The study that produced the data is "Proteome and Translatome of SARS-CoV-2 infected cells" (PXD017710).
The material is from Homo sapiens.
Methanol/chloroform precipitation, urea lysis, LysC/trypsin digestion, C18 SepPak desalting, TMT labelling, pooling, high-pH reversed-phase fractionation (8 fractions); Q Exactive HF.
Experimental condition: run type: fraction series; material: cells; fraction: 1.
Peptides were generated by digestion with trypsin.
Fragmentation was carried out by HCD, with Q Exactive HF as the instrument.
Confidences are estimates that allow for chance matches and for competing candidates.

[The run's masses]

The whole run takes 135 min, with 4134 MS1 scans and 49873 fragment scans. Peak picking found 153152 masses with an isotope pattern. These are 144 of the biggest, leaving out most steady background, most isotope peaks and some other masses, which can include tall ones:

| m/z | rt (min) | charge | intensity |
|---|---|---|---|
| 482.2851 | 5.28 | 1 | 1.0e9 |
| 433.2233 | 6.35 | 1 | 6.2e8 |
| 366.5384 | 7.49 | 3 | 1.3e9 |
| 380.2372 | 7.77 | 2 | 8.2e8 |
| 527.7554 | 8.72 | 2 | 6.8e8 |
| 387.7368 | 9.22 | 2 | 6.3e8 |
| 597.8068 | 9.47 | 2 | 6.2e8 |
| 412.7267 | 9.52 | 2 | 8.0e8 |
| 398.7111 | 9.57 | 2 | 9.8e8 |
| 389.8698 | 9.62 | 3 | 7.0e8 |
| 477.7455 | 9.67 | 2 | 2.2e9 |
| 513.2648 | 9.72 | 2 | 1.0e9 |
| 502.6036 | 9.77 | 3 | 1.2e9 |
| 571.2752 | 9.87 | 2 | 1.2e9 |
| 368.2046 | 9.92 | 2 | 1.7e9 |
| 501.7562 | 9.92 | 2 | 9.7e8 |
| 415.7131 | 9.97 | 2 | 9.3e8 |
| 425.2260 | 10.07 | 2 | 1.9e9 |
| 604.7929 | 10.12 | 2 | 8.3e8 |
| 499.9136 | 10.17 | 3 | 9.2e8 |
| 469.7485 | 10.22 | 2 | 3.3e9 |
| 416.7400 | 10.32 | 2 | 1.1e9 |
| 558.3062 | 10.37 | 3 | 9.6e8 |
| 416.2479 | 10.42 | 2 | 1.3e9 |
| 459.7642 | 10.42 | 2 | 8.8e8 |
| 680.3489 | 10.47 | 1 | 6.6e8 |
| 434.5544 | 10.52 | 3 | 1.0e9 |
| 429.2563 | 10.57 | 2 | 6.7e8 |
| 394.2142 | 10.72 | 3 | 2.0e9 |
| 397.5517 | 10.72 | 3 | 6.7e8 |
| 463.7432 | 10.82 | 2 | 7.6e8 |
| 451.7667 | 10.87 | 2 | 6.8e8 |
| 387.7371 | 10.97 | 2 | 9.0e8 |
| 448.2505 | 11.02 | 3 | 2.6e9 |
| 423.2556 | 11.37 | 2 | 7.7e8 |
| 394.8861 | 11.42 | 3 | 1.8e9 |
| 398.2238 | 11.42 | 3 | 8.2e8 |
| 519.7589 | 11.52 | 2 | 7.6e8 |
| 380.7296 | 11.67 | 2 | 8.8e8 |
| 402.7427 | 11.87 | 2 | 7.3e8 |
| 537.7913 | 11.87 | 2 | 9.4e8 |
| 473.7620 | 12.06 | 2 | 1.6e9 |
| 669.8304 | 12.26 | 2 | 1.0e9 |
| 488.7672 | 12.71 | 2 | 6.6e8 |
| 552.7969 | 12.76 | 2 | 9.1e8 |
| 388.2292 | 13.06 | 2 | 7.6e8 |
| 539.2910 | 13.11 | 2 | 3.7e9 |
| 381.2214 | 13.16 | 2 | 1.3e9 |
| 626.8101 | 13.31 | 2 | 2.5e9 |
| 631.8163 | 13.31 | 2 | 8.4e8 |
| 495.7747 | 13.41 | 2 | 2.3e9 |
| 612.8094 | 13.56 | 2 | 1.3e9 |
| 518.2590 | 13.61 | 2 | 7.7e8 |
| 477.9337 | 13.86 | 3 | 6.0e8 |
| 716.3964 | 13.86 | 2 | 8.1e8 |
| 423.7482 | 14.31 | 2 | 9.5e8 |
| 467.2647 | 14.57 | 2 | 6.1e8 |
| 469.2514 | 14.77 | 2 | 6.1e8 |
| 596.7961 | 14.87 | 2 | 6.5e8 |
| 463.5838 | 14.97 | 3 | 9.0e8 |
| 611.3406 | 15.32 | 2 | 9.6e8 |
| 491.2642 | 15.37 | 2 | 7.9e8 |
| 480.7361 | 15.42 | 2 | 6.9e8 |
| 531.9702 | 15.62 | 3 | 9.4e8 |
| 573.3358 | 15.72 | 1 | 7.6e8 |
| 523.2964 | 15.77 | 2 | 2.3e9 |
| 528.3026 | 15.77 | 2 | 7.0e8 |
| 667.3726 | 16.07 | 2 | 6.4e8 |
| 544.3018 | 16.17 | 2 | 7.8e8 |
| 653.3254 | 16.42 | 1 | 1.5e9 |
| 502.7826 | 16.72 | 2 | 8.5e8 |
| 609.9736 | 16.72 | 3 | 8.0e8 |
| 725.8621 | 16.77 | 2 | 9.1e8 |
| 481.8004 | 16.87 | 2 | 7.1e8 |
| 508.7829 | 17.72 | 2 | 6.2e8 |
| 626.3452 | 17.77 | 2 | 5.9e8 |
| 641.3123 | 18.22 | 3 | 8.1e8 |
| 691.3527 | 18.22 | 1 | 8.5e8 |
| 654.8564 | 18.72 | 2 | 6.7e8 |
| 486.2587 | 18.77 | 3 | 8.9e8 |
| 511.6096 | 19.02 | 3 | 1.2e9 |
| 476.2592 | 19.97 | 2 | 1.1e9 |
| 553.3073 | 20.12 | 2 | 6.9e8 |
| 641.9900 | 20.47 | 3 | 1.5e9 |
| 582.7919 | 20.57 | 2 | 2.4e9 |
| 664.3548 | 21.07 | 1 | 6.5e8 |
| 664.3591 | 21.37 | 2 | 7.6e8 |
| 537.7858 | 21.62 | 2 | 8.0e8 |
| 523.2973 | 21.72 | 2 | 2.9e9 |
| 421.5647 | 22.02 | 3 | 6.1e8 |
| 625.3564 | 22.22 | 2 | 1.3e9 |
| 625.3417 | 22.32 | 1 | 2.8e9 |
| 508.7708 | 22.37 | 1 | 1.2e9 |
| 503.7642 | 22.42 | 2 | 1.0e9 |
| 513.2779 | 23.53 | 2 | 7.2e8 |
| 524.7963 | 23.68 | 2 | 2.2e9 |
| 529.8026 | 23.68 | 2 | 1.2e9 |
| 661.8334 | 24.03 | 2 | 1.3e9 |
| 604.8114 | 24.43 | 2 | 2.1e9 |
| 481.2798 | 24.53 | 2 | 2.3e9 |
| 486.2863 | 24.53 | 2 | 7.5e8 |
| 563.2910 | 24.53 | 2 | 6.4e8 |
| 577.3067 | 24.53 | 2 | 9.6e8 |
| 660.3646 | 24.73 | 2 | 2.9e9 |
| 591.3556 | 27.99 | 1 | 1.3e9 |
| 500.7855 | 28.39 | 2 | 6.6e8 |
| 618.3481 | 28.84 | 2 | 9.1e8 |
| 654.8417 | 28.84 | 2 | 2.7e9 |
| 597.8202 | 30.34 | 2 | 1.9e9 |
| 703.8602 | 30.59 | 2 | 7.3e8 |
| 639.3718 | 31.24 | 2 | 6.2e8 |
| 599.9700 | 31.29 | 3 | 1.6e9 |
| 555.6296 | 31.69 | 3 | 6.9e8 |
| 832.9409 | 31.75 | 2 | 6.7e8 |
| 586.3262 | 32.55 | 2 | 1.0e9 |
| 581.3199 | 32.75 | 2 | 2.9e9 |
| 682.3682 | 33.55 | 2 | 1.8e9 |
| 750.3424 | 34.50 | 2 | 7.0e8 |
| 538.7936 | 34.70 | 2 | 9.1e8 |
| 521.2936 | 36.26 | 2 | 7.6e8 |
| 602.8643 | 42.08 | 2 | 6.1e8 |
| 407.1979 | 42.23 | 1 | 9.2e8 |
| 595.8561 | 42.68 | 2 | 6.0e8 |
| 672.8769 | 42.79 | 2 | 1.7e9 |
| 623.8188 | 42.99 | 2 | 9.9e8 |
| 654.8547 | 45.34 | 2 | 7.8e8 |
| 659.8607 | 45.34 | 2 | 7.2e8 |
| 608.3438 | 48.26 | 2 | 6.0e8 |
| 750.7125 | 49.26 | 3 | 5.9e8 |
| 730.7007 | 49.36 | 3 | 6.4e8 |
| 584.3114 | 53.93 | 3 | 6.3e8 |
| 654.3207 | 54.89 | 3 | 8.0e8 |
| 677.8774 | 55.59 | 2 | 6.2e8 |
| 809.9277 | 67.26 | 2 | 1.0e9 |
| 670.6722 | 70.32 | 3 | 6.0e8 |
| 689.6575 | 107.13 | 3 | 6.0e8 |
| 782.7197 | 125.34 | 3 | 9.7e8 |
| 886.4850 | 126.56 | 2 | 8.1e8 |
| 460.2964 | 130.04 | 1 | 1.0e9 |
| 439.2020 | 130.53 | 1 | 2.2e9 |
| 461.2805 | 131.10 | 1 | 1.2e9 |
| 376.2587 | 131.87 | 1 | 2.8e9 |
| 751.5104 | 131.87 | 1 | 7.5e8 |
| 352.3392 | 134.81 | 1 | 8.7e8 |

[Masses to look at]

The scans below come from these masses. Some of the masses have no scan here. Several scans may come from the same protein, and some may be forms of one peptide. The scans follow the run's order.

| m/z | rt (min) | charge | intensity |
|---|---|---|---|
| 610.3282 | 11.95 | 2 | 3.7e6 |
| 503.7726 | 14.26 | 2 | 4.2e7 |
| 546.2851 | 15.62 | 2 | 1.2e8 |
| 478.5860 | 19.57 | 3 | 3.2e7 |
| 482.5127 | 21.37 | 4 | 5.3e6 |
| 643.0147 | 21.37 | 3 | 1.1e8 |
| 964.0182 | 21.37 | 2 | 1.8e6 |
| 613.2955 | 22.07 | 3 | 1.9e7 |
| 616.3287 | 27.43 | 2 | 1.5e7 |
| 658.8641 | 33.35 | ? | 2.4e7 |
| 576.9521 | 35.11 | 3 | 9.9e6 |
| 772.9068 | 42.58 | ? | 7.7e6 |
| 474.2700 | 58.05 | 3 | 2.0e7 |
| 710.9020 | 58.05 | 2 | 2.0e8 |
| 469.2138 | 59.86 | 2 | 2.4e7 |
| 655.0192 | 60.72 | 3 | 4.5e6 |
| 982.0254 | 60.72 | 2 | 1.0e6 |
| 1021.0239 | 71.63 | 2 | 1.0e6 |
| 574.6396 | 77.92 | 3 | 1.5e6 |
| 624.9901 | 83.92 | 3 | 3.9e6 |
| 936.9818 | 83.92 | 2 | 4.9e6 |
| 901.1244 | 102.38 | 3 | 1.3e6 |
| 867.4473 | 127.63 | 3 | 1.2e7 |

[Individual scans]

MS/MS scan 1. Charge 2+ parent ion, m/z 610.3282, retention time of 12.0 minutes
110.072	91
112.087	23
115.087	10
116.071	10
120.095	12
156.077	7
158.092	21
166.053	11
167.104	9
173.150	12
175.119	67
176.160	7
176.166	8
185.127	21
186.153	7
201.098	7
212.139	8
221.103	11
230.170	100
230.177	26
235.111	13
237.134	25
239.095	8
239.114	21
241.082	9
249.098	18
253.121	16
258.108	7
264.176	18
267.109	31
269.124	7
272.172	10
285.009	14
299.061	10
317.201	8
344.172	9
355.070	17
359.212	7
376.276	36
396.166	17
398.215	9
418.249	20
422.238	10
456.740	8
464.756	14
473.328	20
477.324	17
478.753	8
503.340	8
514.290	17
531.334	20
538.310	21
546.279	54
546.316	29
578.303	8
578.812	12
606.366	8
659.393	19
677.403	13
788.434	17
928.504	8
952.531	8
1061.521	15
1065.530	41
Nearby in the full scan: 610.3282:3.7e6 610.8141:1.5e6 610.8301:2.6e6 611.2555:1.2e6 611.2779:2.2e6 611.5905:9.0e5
Rank 1: [TMT6plex]-STIQEQER 99%
From: Isoform 5 of Microtubule-associated protein 4 (MAP4, P27816-5) (or a close relative)
Marked peaks: 175.119: y1 | 317.201: b1 | 418.249: b2 | 531.334: b3 | 659.393: b4 | 788.434: b5 | 158.092: y1-NH3 | 503.340: a3 | 112.087: R-NH3 immonium | 230.170: tag ion

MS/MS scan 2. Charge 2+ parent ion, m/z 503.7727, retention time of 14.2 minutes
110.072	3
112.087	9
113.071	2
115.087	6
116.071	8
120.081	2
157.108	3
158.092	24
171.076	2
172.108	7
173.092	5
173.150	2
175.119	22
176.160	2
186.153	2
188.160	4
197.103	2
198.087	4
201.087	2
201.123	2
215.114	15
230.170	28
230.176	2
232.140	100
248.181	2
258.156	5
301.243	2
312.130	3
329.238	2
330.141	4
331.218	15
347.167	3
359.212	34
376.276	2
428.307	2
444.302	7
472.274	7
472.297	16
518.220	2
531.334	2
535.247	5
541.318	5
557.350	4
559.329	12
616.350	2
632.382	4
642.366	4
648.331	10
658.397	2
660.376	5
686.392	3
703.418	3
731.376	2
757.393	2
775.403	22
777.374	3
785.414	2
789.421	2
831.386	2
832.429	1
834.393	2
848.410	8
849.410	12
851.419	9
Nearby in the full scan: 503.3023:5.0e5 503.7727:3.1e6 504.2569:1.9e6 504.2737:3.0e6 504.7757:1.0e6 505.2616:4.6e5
Rank 1: [TMT6plex]-EISTDGR 99%
From: 1-acyl-sn-glycerol-3-phosphate acyltransferase alpha (AGPAT1, Q99943)
Marked peaks: 175.119: y1 | 232.140: y2 | 347.167: y3 | 535.247: y5 | 648.331: y6 | 359.212: b1 | 472.297: b2 | 559.329: b3 | 660.376: b4 | 775.403: b5 | 832.429: b6 | 157.108: y1-H2O | 158.092: y1-NH3 | 215.114: y2-NH3 | 330.141: y3-NH3 | 518.220: y5-NH3 | 541.318: b3-H2O | 642.366: b4-H2O | 757.393: b5-H2O | 331.218: a1 | 444.302: a2 | 531.334: a3 | 632.382: a4 | 201.123: int(IS) | 112.087: R-NH3 immonium | 230.170: tag ion

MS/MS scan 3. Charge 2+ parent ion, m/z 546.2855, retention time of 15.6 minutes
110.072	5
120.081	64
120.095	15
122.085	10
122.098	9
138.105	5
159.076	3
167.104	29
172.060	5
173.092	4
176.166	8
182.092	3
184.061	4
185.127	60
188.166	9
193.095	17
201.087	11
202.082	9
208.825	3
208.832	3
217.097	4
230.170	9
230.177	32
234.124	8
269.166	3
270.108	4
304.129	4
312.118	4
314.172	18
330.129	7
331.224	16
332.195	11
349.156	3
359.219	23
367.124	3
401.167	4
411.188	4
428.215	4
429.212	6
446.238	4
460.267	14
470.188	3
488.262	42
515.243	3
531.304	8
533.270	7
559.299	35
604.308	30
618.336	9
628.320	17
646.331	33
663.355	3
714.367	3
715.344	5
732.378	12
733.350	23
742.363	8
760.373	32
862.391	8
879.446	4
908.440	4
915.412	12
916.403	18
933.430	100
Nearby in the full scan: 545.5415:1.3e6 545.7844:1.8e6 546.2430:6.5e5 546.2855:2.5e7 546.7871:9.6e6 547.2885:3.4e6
Rank 1: [TMT6plex]-EEASDRR 90%
From: Sodium channel and clathrin linker 1 (SCLT1, Q96NL6)
Marked peaks: 331.224: y2 | 533.270: y4 | 604.308: y5 | 733.350: y6 | 359.219: b1 | 488.262: b2 | 559.299: b3 | 646.331: b4 | 429.212: y3-NH3 | 715.344: y6-H2O | 628.320: b4-H2O | 460.267: a2 | 531.304: a3 | 618.336: a4

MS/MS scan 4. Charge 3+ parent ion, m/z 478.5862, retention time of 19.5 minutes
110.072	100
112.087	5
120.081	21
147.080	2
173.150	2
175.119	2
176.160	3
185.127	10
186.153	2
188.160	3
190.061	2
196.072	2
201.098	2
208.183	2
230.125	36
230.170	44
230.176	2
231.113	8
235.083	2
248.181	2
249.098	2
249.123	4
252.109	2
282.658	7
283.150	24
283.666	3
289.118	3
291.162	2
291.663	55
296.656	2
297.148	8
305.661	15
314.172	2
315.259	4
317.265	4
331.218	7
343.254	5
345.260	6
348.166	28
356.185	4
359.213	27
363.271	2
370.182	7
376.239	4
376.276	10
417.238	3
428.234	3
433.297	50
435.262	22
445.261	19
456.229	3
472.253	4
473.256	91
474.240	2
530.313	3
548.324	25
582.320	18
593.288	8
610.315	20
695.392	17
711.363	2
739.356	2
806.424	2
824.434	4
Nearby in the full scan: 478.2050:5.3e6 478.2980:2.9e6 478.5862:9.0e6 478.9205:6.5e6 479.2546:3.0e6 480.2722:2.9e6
Rank 1: [TMT6plex]-ENHEFDGK[TMT6plex] 99%
From: Long-chain fatty acid transport protein 2 (SLC27A2, O14975)
Marked peaks: 376.276: y1 | 433.297: y2 | 548.324: y3 | 695.392: y4 | 824.434: y5 | 359.213: b1 | 473.256: b2 | 610.315: b3 | 305.661: b3^2 | 739.356: b4 | 370.182: b4^2 | 530.313: y3-H2O | 806.424: y5-H2O | 456.229: b2-NH3 | 593.288: b3-NH3 | 296.656: b3-H2O^2 | 297.148: b3-NH3^2 | 331.218: a1 | 445.261: a2 | 582.320: a3 | 711.363: a4 | 252.109: int(NH) | 110.072: H immonium | 120.081: F immonium | 230.170: tag ion

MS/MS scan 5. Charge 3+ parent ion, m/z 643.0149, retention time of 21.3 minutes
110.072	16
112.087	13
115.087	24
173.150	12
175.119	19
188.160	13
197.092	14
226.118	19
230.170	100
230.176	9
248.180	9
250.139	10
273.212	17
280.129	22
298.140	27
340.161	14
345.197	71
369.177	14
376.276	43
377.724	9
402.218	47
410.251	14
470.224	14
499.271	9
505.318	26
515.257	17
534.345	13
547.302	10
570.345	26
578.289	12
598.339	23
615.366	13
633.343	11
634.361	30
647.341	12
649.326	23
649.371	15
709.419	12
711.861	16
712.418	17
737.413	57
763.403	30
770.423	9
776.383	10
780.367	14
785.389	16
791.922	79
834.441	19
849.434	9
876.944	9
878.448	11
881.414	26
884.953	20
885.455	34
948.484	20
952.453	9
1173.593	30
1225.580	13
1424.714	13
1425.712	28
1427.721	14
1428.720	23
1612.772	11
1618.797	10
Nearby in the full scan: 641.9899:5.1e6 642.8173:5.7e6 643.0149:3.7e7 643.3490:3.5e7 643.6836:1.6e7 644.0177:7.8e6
Rank 1: [TMT6plex]-DGPVRPQNAEEEK[TMT6plex] 99%
From: Zinc transporter SLC39A7 (SLC39A7, Q92504)
Marked peaks: 376.276: y1 | 505.318: y2 | 634.361: y3 | 763.403: y4 | 834.441: y5 | 948.484: y6 | 1173.593: y8 | 791.922: y12^2 | 345.197: b1 | 402.218: b2 | 499.271: b3 | 598.339: b4 | 377.724: b5^2 | 547.302: b8^2 | 647.341: b10^2 | 711.861: b11^2 | 776.383: b12^2 | 737.413: b5-NH3 | 570.345: a4 | 226.118: int(PQ) | 340.161: int(PQN) | 410.251: int(GPVR) | 112.087: R-NH3 immonium | 230.170: tag ion

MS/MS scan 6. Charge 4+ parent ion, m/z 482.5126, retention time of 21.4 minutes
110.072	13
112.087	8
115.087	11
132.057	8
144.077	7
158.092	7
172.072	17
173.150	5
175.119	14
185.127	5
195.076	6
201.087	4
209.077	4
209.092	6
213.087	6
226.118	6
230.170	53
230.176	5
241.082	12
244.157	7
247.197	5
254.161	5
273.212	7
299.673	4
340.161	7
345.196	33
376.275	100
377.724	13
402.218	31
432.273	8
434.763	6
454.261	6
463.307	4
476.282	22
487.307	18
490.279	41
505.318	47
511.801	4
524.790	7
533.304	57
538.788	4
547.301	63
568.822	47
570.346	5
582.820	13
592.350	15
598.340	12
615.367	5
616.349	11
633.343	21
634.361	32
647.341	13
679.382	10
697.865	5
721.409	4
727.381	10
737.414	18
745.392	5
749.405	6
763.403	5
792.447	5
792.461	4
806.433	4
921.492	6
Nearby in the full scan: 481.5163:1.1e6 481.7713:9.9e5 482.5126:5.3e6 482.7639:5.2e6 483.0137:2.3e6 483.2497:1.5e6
The same neutral mass as scan 5, at another charge and at about the same time. The peaks in common include that scan's b4, b5^2, b8^2, b10^2, y1, y2, y3 and y4.
Rank 1: [TMT6plex]-DGPVRPQNAEEEK[TMT6plex] 99%
From: Zinc transporter SLC39A7 (SLC39A7, Q92504)
Marked peaks: 376.275: y1 | 505.318: y2 | 634.361: y3 | 763.403: y4 | 345.196: b1 | 402.218: b2 | 598.340: b4 | 377.724: b5^2 | 490.279: b7^2 | 547.301: b8^2 | 582.820: b9^2 | 647.341: b10^2 | 487.307: y2-H2O | 244.157: y2-H2O^2 | 616.349: y3-H2O | 745.392: y4-H2O | 737.414: b5-NH3 | 538.788: b8-NH3^2 | 570.346: a4 | 201.087: int(AE) | 226.118: int(PQ) | 254.161: int(RP) | 340.161: int(PQN) | 112.087: R-NH3 immonium | 230.170: tag ion

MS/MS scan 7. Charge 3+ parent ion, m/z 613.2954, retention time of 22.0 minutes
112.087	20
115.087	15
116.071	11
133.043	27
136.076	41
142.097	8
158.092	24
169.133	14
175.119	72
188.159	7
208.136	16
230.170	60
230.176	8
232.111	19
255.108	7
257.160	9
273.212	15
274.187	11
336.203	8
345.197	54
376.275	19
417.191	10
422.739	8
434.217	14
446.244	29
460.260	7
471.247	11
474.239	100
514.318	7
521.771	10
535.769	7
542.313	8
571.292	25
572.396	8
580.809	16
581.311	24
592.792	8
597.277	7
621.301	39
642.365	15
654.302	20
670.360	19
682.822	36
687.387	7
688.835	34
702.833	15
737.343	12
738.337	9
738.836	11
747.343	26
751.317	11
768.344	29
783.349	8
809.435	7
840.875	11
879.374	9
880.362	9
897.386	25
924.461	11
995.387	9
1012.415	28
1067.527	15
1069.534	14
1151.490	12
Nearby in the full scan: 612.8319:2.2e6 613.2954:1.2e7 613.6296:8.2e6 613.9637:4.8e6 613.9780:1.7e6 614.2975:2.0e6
Rank 1: [TMT6plex]-DEPVRDENGYC[Carbamidomethyl]VR 99%
From: Long-chain fatty acid transport protein 2 (SLC27A2, O14975)
Marked peaks: 175.119: y1 | 274.187: y2 | 434.217: y3 | 597.277: y4 | 654.302: y5 | 768.344: y6 | 897.386: y7 | 1012.415: y8 | 682.822: y11^2 | 747.343: y12^2 | 345.197: b1 | 474.239: b2 | 571.292: b3 | 670.360: b4 | 471.247: b6^2 | 535.769: b7^2 | 592.792: b8^2 | 621.301: b9^2 | 702.833: b10^2 | 158.092: y1-NH3 | 257.160: y2-NH3 | 417.191: y3-NH3 | 751.317: y6-NH3 | 879.374: y7-H2O | 880.362: y7-NH3 | 995.387: y8-NH3 | 1151.490: y9-NH3 | 738.337: y12-H2O^2 | 738.836: y12-NH3^2 | 809.435: b5-NH3 | 924.461: b6-NH3 | 446.244: a2 | 642.365: a4 | 112.087: R-NH3 immonium | 133.043: C(cam) immonium | 136.076: Y immonium | 230.170: tag ion

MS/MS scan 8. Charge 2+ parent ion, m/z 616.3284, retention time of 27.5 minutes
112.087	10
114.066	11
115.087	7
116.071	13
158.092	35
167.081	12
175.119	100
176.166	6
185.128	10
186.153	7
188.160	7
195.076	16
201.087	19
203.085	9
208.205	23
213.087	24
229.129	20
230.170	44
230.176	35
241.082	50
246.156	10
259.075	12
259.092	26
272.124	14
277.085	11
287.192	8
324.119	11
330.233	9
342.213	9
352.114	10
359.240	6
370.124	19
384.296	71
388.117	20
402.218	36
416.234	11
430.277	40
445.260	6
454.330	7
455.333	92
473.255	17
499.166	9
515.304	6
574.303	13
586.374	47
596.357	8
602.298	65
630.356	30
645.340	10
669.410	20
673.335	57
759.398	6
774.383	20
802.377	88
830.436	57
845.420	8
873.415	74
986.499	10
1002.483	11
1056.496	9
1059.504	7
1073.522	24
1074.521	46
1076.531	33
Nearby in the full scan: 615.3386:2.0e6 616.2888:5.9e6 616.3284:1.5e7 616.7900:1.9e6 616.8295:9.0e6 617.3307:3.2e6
Rank 1: [TMT6plex]-GDAEAEALAR 99%
From: Solute carrier family 12 member 9 (SLC12A9, Q9BXP2)
Marked peaks: 175.119: y1 | 246.156: y2 | 359.240: y3 | 430.277: y4 | 630.356: y6 | 759.398: y7 | 830.436: y8 | 287.192: b1 | 402.218: b2 | 473.255: b3 | 602.298: b4 | 673.335: b5 | 802.377: b6 | 873.415: b7 | 986.499: b8 | 158.092: y1-NH3 | 229.129: y2-NH3 | 342.213: y3-NH3 | 445.260: a3 | 574.303: a4 | 645.340: a5 | 774.383: a6 | 845.420: a7 | 185.128: int(AL) | 201.087: int(AE) | 272.124: int(AEA) | 112.087: R-NH3 immonium | 230.170: tag ion

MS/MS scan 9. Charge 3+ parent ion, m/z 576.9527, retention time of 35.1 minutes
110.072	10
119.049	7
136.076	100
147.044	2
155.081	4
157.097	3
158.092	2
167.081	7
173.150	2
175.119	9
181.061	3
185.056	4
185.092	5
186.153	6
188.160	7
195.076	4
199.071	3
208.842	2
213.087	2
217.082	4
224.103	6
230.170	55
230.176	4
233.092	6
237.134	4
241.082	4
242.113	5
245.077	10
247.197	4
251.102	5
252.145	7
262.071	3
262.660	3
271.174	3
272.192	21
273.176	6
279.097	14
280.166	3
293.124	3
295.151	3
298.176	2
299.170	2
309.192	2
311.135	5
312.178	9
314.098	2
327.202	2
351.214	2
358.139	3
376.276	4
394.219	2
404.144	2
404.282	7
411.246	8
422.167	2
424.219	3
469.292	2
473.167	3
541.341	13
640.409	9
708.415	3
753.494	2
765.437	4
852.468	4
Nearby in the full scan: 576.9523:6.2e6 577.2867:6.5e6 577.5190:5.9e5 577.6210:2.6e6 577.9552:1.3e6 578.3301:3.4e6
Rank 1: none found

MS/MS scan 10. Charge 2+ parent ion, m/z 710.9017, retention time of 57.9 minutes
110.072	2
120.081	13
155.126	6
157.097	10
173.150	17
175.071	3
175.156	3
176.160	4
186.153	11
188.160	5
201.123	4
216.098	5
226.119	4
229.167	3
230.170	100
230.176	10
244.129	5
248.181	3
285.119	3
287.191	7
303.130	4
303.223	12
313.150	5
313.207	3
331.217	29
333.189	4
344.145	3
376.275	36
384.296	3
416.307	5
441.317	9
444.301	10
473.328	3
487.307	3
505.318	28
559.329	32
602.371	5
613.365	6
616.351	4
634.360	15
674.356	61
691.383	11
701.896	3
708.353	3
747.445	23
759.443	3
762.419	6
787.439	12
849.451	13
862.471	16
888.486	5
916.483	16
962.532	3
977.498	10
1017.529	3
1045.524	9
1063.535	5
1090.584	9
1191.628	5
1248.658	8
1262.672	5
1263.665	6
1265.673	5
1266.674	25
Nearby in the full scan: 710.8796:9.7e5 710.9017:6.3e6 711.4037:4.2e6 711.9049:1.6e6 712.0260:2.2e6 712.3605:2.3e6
Rank 1: [TMT6plex]-TIDDLEEK[TMT6plex] 99%
From: Tropomyosin alpha-4 chain (TPM4, P67936)
Marked peaks: 376.275: y1 | 505.318: y2 | 634.360: y3 | 747.445: y4 | 862.471: y5 | 977.498: y6 | 1090.584: y7 | 331.217: b1 | 444.301: b2 | 559.329: b3 | 674.356: b4 | 787.439: b5 | 916.483: b6 | 1045.524: b7 | 487.307: y2-H2O | 616.351: y3-H2O | 303.223: a1 | 416.307: a2 | 759.443: a5 | 888.486: a6 | 1017.529: a7 | 701.896: precursor-H2O^2 | 344.145: int(IDD) | 230.170: tag ion

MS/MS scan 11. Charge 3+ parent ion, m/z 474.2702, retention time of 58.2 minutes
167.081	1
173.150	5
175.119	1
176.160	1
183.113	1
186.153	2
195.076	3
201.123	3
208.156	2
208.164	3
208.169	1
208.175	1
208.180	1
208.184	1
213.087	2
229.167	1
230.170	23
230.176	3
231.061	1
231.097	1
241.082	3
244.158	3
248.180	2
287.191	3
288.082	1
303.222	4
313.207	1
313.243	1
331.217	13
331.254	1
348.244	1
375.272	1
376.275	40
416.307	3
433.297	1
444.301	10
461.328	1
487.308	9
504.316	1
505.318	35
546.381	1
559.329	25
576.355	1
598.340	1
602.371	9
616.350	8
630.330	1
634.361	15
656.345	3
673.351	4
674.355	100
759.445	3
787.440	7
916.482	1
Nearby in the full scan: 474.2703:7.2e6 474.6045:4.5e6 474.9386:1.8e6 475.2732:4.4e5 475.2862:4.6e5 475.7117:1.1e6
The same neutral mass as scan 10, at another charge and at about the same time. Recurring here: scan 10's b2, b3, b4, b5, b6, y1, y2 and y3.
Rank 1: [TMT6plex]-TIDDLEEK[TMT6plex] 99%
From: Tropomyosin alpha-4 chain (TPM4, P67936)
Marked peaks: 376.275: y1 | 505.318: y2 | 634.361: y3 | 331.217: b1 | 444.301: b2 | 559.329: b3 | 674.355: b4 | 787.440: b5 | 916.482: b6 | 487.308: y2-H2O | 244.158: y2-H2O^2 | 616.350: y3-H2O | 656.345: b4-H2O | 303.222: a1 | 416.307: a2 | 759.445: a5 | 231.061: int(DD) | 230.170: tag ion

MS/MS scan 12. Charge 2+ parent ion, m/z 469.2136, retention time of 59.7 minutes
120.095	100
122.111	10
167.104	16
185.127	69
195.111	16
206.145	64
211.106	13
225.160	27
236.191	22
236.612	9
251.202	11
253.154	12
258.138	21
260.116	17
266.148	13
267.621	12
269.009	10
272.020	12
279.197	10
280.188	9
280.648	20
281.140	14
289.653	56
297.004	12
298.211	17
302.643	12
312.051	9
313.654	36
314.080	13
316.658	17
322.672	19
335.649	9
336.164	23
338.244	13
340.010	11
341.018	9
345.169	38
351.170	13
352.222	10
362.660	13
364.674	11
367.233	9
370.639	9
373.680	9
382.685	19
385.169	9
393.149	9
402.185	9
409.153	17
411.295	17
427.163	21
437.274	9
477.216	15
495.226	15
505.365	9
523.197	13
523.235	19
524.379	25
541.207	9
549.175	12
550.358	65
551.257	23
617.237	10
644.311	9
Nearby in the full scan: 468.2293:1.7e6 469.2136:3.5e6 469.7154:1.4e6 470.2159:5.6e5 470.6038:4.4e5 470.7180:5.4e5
Rank 1: unassigned

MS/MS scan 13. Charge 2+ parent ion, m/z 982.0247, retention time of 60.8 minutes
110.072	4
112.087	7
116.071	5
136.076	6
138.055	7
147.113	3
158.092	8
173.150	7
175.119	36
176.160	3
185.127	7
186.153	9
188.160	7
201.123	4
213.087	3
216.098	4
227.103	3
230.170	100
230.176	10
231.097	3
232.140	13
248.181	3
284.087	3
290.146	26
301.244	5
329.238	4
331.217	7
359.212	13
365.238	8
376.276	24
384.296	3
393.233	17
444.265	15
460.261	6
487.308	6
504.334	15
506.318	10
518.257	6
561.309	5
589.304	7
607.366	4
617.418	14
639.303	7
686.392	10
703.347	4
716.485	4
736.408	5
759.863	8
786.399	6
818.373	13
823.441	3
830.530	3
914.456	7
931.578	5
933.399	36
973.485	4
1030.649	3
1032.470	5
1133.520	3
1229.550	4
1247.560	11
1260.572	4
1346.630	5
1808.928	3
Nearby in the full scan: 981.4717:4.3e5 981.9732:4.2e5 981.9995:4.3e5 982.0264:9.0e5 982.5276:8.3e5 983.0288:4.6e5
Rank 1: [TMT6plex]-ETENDDVTNVIQK[TMT6plex] 99%
From: Importin-8 (IPO8, O15397)
Marked peaks: 376.276: y1 | 504.334: y2 | 617.418: y3 | 716.485: y4 | 830.530: y5 | 931.578: y6 | 1030.649: y7 | 359.212: b1 | 460.261: b2 | 589.304: b3 | 703.347: b4 | 818.373: b5 | 933.399: b6 | 1032.470: b7 | 1133.520: b8 | 1247.560: b9 | 1346.630: b10 | 487.308: y2-NH3 | 1229.550: b9-H2O | 331.217: a1 | 561.309: a3 | 230.170: tag ion
Likely also present: [TMT6plex]-YLTESYGTGQDIDDR, 2+, precursor 981.47. Ions: 175.119: y1 | 290.146: y2 | 506.318: b2 | 518.257: y4 | 607.366: b3 | 736.408: b4 | 823.441: b5

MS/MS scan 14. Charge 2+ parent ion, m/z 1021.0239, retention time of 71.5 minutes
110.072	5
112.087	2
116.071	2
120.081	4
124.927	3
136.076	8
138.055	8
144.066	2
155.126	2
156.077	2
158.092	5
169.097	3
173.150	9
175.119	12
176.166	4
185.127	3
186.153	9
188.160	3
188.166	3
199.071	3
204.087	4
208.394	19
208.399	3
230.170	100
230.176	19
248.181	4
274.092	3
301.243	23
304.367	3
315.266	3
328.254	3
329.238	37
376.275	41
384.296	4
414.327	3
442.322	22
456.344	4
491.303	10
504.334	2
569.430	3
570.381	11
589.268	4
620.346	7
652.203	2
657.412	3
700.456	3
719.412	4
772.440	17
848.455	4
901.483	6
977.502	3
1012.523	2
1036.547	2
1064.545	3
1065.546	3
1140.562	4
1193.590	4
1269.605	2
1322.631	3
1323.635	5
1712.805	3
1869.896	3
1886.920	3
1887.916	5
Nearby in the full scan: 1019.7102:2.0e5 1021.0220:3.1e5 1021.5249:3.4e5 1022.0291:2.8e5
Rank 1: [TMT6plex]-VLQSDEYEEVEDK[TMT6plex] 99%
From: Importin-8 (IPO8, O15397)
Marked peaks: 376.275: y1 | 491.303: y2 | 620.346: y3 | 719.412: y4 | 848.455: y5 | 977.502: y6 | 1140.562: y7 | 1269.605: y8 | 1712.805: y12 | 329.238: b1 | 442.322: b2 | 570.381: b3 | 657.412: b4 | 772.440: b5 | 901.483: b6 | 1064.545: b7 | 1193.590: b8 | 1322.631: b9 | 301.243: a1 | 414.327: a2 | 1036.547: a7 | 136.076: Y immonium | 230.170: tag ion | 1065.546: b7 isotope | 1323.635: b9 isotope

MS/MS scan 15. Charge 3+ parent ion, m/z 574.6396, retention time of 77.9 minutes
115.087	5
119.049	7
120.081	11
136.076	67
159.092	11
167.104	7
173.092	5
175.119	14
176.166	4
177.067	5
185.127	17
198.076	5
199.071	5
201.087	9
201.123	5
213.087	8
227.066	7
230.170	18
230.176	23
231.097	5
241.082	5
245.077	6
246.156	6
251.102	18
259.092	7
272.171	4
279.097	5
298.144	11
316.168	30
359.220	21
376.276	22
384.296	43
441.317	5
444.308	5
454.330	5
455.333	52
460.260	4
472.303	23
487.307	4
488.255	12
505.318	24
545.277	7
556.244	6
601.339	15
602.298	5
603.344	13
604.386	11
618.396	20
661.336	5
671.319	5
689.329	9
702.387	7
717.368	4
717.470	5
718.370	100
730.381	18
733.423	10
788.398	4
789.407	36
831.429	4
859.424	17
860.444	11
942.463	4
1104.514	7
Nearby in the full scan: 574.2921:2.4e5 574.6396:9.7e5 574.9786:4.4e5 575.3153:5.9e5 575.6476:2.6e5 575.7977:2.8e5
Rank 1: no confident match
Several fragments fit a peptide of similar m/z: [TMT6plex]-EELEEM[Oxidation]LVEK[TMT6plex], 3+, precursor 574.98. Ions: 376.276: y1 | 488.255: b2 | 505.318: y2 | 601.339: b3 | 604.386: y3 | 717.470: y4 | 730.381: b4 | 859.424: b5

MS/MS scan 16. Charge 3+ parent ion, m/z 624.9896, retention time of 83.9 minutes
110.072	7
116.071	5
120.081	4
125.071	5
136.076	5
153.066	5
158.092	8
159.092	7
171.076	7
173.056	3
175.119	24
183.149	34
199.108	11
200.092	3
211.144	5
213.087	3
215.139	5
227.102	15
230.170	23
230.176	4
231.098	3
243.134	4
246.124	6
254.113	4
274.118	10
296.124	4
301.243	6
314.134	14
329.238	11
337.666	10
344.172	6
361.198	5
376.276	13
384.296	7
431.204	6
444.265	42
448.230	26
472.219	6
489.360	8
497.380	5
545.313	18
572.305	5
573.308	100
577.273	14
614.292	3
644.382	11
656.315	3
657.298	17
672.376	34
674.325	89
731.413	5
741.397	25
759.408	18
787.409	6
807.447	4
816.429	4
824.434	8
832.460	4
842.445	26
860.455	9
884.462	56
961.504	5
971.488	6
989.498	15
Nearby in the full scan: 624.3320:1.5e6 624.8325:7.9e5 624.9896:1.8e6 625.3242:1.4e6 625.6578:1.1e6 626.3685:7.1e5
Rank 1: [TMT6plex]-VDEVSTEPIPESWR 99%
From: Long-chain fatty acid transport protein 2 (SLC27A2, O14975)
Marked peaks: 175.119: y1 | 361.198: y2 | 448.230: y3 | 577.273: y4 | 674.325: y5 | 337.666: y5^2 | 787.409: y6 | 884.462: y7 | 329.238: b1 | 444.265: b2 | 573.308: b3 | 672.376: b4 | 759.408: b5 | 860.455: b6 | 989.498: b7 | 158.092: y1-NH3 | 344.172: y2-NH3 | 431.204: y3-NH3 | 656.315: y5-H2O | 657.298: y5-NH3 | 741.397: b5-H2O | 842.445: b6-H2O | 971.488: b7-H2O | 301.243: a1 | 545.313: a3 | 644.382: a4 | 731.413: a5 | 832.460: a6 | 961.504: a7 | 183.149: int(PI-CO) | 199.108: int(EP-CO) | 211.144: int(PI) | 213.087: int(TE-H2O) | 227.102: int(EP) | 231.098: int(TE) | 246.124: int(SW-CO) | 274.118: int(SW) | 296.124: int(PES-H2O) | 314.134: int(PES) | 159.092: W immonium | 230.170: tag ion

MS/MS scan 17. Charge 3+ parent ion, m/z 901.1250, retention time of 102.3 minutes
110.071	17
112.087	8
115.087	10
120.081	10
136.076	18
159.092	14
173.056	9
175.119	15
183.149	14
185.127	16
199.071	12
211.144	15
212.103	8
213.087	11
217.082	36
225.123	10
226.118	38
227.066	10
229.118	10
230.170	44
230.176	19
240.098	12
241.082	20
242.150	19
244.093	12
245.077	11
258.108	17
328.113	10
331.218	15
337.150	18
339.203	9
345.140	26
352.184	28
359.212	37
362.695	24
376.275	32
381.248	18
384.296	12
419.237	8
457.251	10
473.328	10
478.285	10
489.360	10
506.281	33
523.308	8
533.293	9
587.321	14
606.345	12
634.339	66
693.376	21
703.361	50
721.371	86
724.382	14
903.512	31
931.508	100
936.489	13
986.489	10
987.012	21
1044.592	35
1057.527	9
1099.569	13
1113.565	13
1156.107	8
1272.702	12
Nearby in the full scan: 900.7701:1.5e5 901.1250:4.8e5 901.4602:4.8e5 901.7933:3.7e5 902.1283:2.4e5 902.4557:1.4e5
Rank 1: [TMT6plex]-EFQSPLILDEDQAREPQLQES 99%
From: UDP-N-acetylhexosamine pyrophosphorylase-like protein 1 (UAP1L1, Q3KQV9)
Marked peaks: 986.489: y8 | 1057.527: y9 | 359.212: b1 | 506.281: b2 | 634.339: b3 | 721.371: b4 | 931.508: b6 | 1044.592: b7 | 1272.702: b9 | 936.489: b14^2 | 1113.565: b17^2 | 217.082: y2-H2O | 345.140: y3-H2O | 703.361: b4-H2O | 331.218: a1 | 478.285: a2 | 606.345: a3 | 693.376: a4 | 903.512: a6 | 183.149: int(PL-CO) | 211.144: int(PL) | 226.118: int(PQ) | 227.066: int(DE-H2O) | 229.118: int(LD) | 240.098: int(QE-H2O) | 242.150: int(QL) | 244.093: int(DQ) | 245.077: int(DE) | 258.108: int(QE) | 339.203: int(PQL) | 112.087: R-NH3 immonium | 120.081: F immonium | 230.170: tag ion

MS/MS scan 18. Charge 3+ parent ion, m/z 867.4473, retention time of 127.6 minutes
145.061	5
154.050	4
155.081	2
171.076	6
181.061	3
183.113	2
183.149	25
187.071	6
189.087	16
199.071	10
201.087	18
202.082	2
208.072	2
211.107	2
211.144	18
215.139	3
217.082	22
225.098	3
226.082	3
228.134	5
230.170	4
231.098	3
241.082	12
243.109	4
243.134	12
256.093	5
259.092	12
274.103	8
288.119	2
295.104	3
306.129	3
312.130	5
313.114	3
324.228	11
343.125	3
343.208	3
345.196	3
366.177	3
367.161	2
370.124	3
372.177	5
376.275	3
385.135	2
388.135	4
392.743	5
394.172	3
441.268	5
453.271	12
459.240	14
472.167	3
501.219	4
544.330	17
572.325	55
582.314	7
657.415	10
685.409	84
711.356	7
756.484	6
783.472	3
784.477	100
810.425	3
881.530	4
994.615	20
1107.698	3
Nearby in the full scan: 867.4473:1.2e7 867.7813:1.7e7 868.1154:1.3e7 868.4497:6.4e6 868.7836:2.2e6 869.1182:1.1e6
Rank 1: [TMT6plex]-DNLIVPILEEEVQNSVSGESEA 90%
From: MOB-like protein phocein (MOB4, Q9Y3A3)
Marked peaks: 306.129: y3 | 345.196: b1 | 459.240: b2 | 572.325: b3 | 685.409: b4 | 784.477: b5 | 881.530: b6 | 994.615: b7 | 1107.698: b8 | 201.087: y2-H2O | 288.119: y3-H2O | 544.330: a3 | 657.415: a4 | 756.484: a5 | 145.061: int(SG) | 183.149: int(PI-CO) | 187.071: int(GE) | 189.087: int(ES-CO) | 199.071: int(ES-H2O) | 202.082: int(NS) | 211.144: int(PI) | 215.139: int(LE-CO) | 217.082: int(ES) | 228.134: int(NL) | 231.098: int(EE-CO) | 241.082: int(EE-H2O) | 243.109: int(QN) | 243.134: int(LE) | 256.093: int(SGE-H2O) | 259.092: int(EE) | 274.103: int(SGE) | 324.228: int(PIL) | 370.124: int(EEE-H2O) | 372.177: int(LEE) | 388.135: int(EEE) | 453.271: int(PILE) | 501.219: int(LEEE) | 582.314: int(PILEE) | 711.356: int(PILEEE) | 230.170: tag ion

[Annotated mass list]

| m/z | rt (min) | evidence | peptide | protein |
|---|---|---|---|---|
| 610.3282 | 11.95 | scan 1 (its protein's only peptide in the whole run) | [TMT6plex]-STIQEQER | MAP4 (or a close relative) (rests on one peptide) |
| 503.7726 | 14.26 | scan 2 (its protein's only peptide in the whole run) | [TMT6plex]-EISTDGR | AGPAT1 (rests on one peptide) |
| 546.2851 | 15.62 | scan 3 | [TMT6plex]-EEASDRR | SCLT1 |
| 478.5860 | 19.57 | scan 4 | [TMT6plex]-ENHEFDGK[TMT6plex] | SLC27A2 |
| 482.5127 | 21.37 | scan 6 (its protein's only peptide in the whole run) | [TMT6plex]-DGPVRPQNAEEEK[TMT6plex] | SLC39A7 (rests on one peptide) |
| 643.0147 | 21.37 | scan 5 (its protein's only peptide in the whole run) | [TMT6plex]-DGPVRPQNAEEEK[TMT6plex] | SLC39A7 (rests on one peptide) |
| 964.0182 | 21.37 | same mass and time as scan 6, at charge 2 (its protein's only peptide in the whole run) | [TMT6plex]-DGPVRPQNAEEEK[TMT6plex] | SLC39A7 (rests on one peptide) |
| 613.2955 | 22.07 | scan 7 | [TMT6plex]-DEPVRDENGYC[Carbamidomethyl]VR | SLC27A2 |
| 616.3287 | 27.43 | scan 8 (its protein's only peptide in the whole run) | [TMT6plex]-GDAEAEALAR | SLC12A9 (rests on one peptide) |
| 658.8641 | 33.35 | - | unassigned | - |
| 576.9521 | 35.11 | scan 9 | unassigned | - |
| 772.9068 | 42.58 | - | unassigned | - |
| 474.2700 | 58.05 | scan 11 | [TMT6plex]-TIDDLEEK[TMT6plex] | TPM4 |
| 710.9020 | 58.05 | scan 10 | [TMT6plex]-TIDDLEEK[TMT6plex] | TPM4 |
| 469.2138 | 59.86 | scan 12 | unassigned | - |
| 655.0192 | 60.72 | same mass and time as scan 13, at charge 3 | [TMT6plex]-ETENDDVTNVIQK[TMT6plex] | IPO8 |
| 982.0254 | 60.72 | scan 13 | [TMT6plex]-ETENDDVTNVIQK[TMT6plex] | IPO8 |
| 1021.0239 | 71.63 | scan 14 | [TMT6plex]-VLQSDEYEEVEDK[TMT6plex] | IPO8 |
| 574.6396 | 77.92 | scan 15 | unassigned | - |
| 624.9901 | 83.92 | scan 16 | [TMT6plex]-VDEVSTEPIPESWR | SLC27A2 |
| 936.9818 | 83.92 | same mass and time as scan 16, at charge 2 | [TMT6plex]-VDEVSTEPIPESWR | SLC27A2 |
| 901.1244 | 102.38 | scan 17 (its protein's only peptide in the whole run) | [TMT6plex]-EFQSPLILDEDQAREPQLQES | UAP1L1 (rests on one peptide) |
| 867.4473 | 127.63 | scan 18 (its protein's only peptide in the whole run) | [TMT6plex]-DNLIVPILEEEVQNSVSGESEA | MOB4 (rests on one peptide) |

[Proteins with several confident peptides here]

- Scans 4, 7 and 16: 3 peptides of Long-chain fatty acid transport protein 2 (SLC27A2, O14975). These scans cover residues 198-211, 404-416 and 533-540 of its 620 residues.
- Scans 13 and 14: 2 peptides of Importin-8 (IPO8, O15397). These scans cover residues 553-565 and 592-604 of its 1037 residues.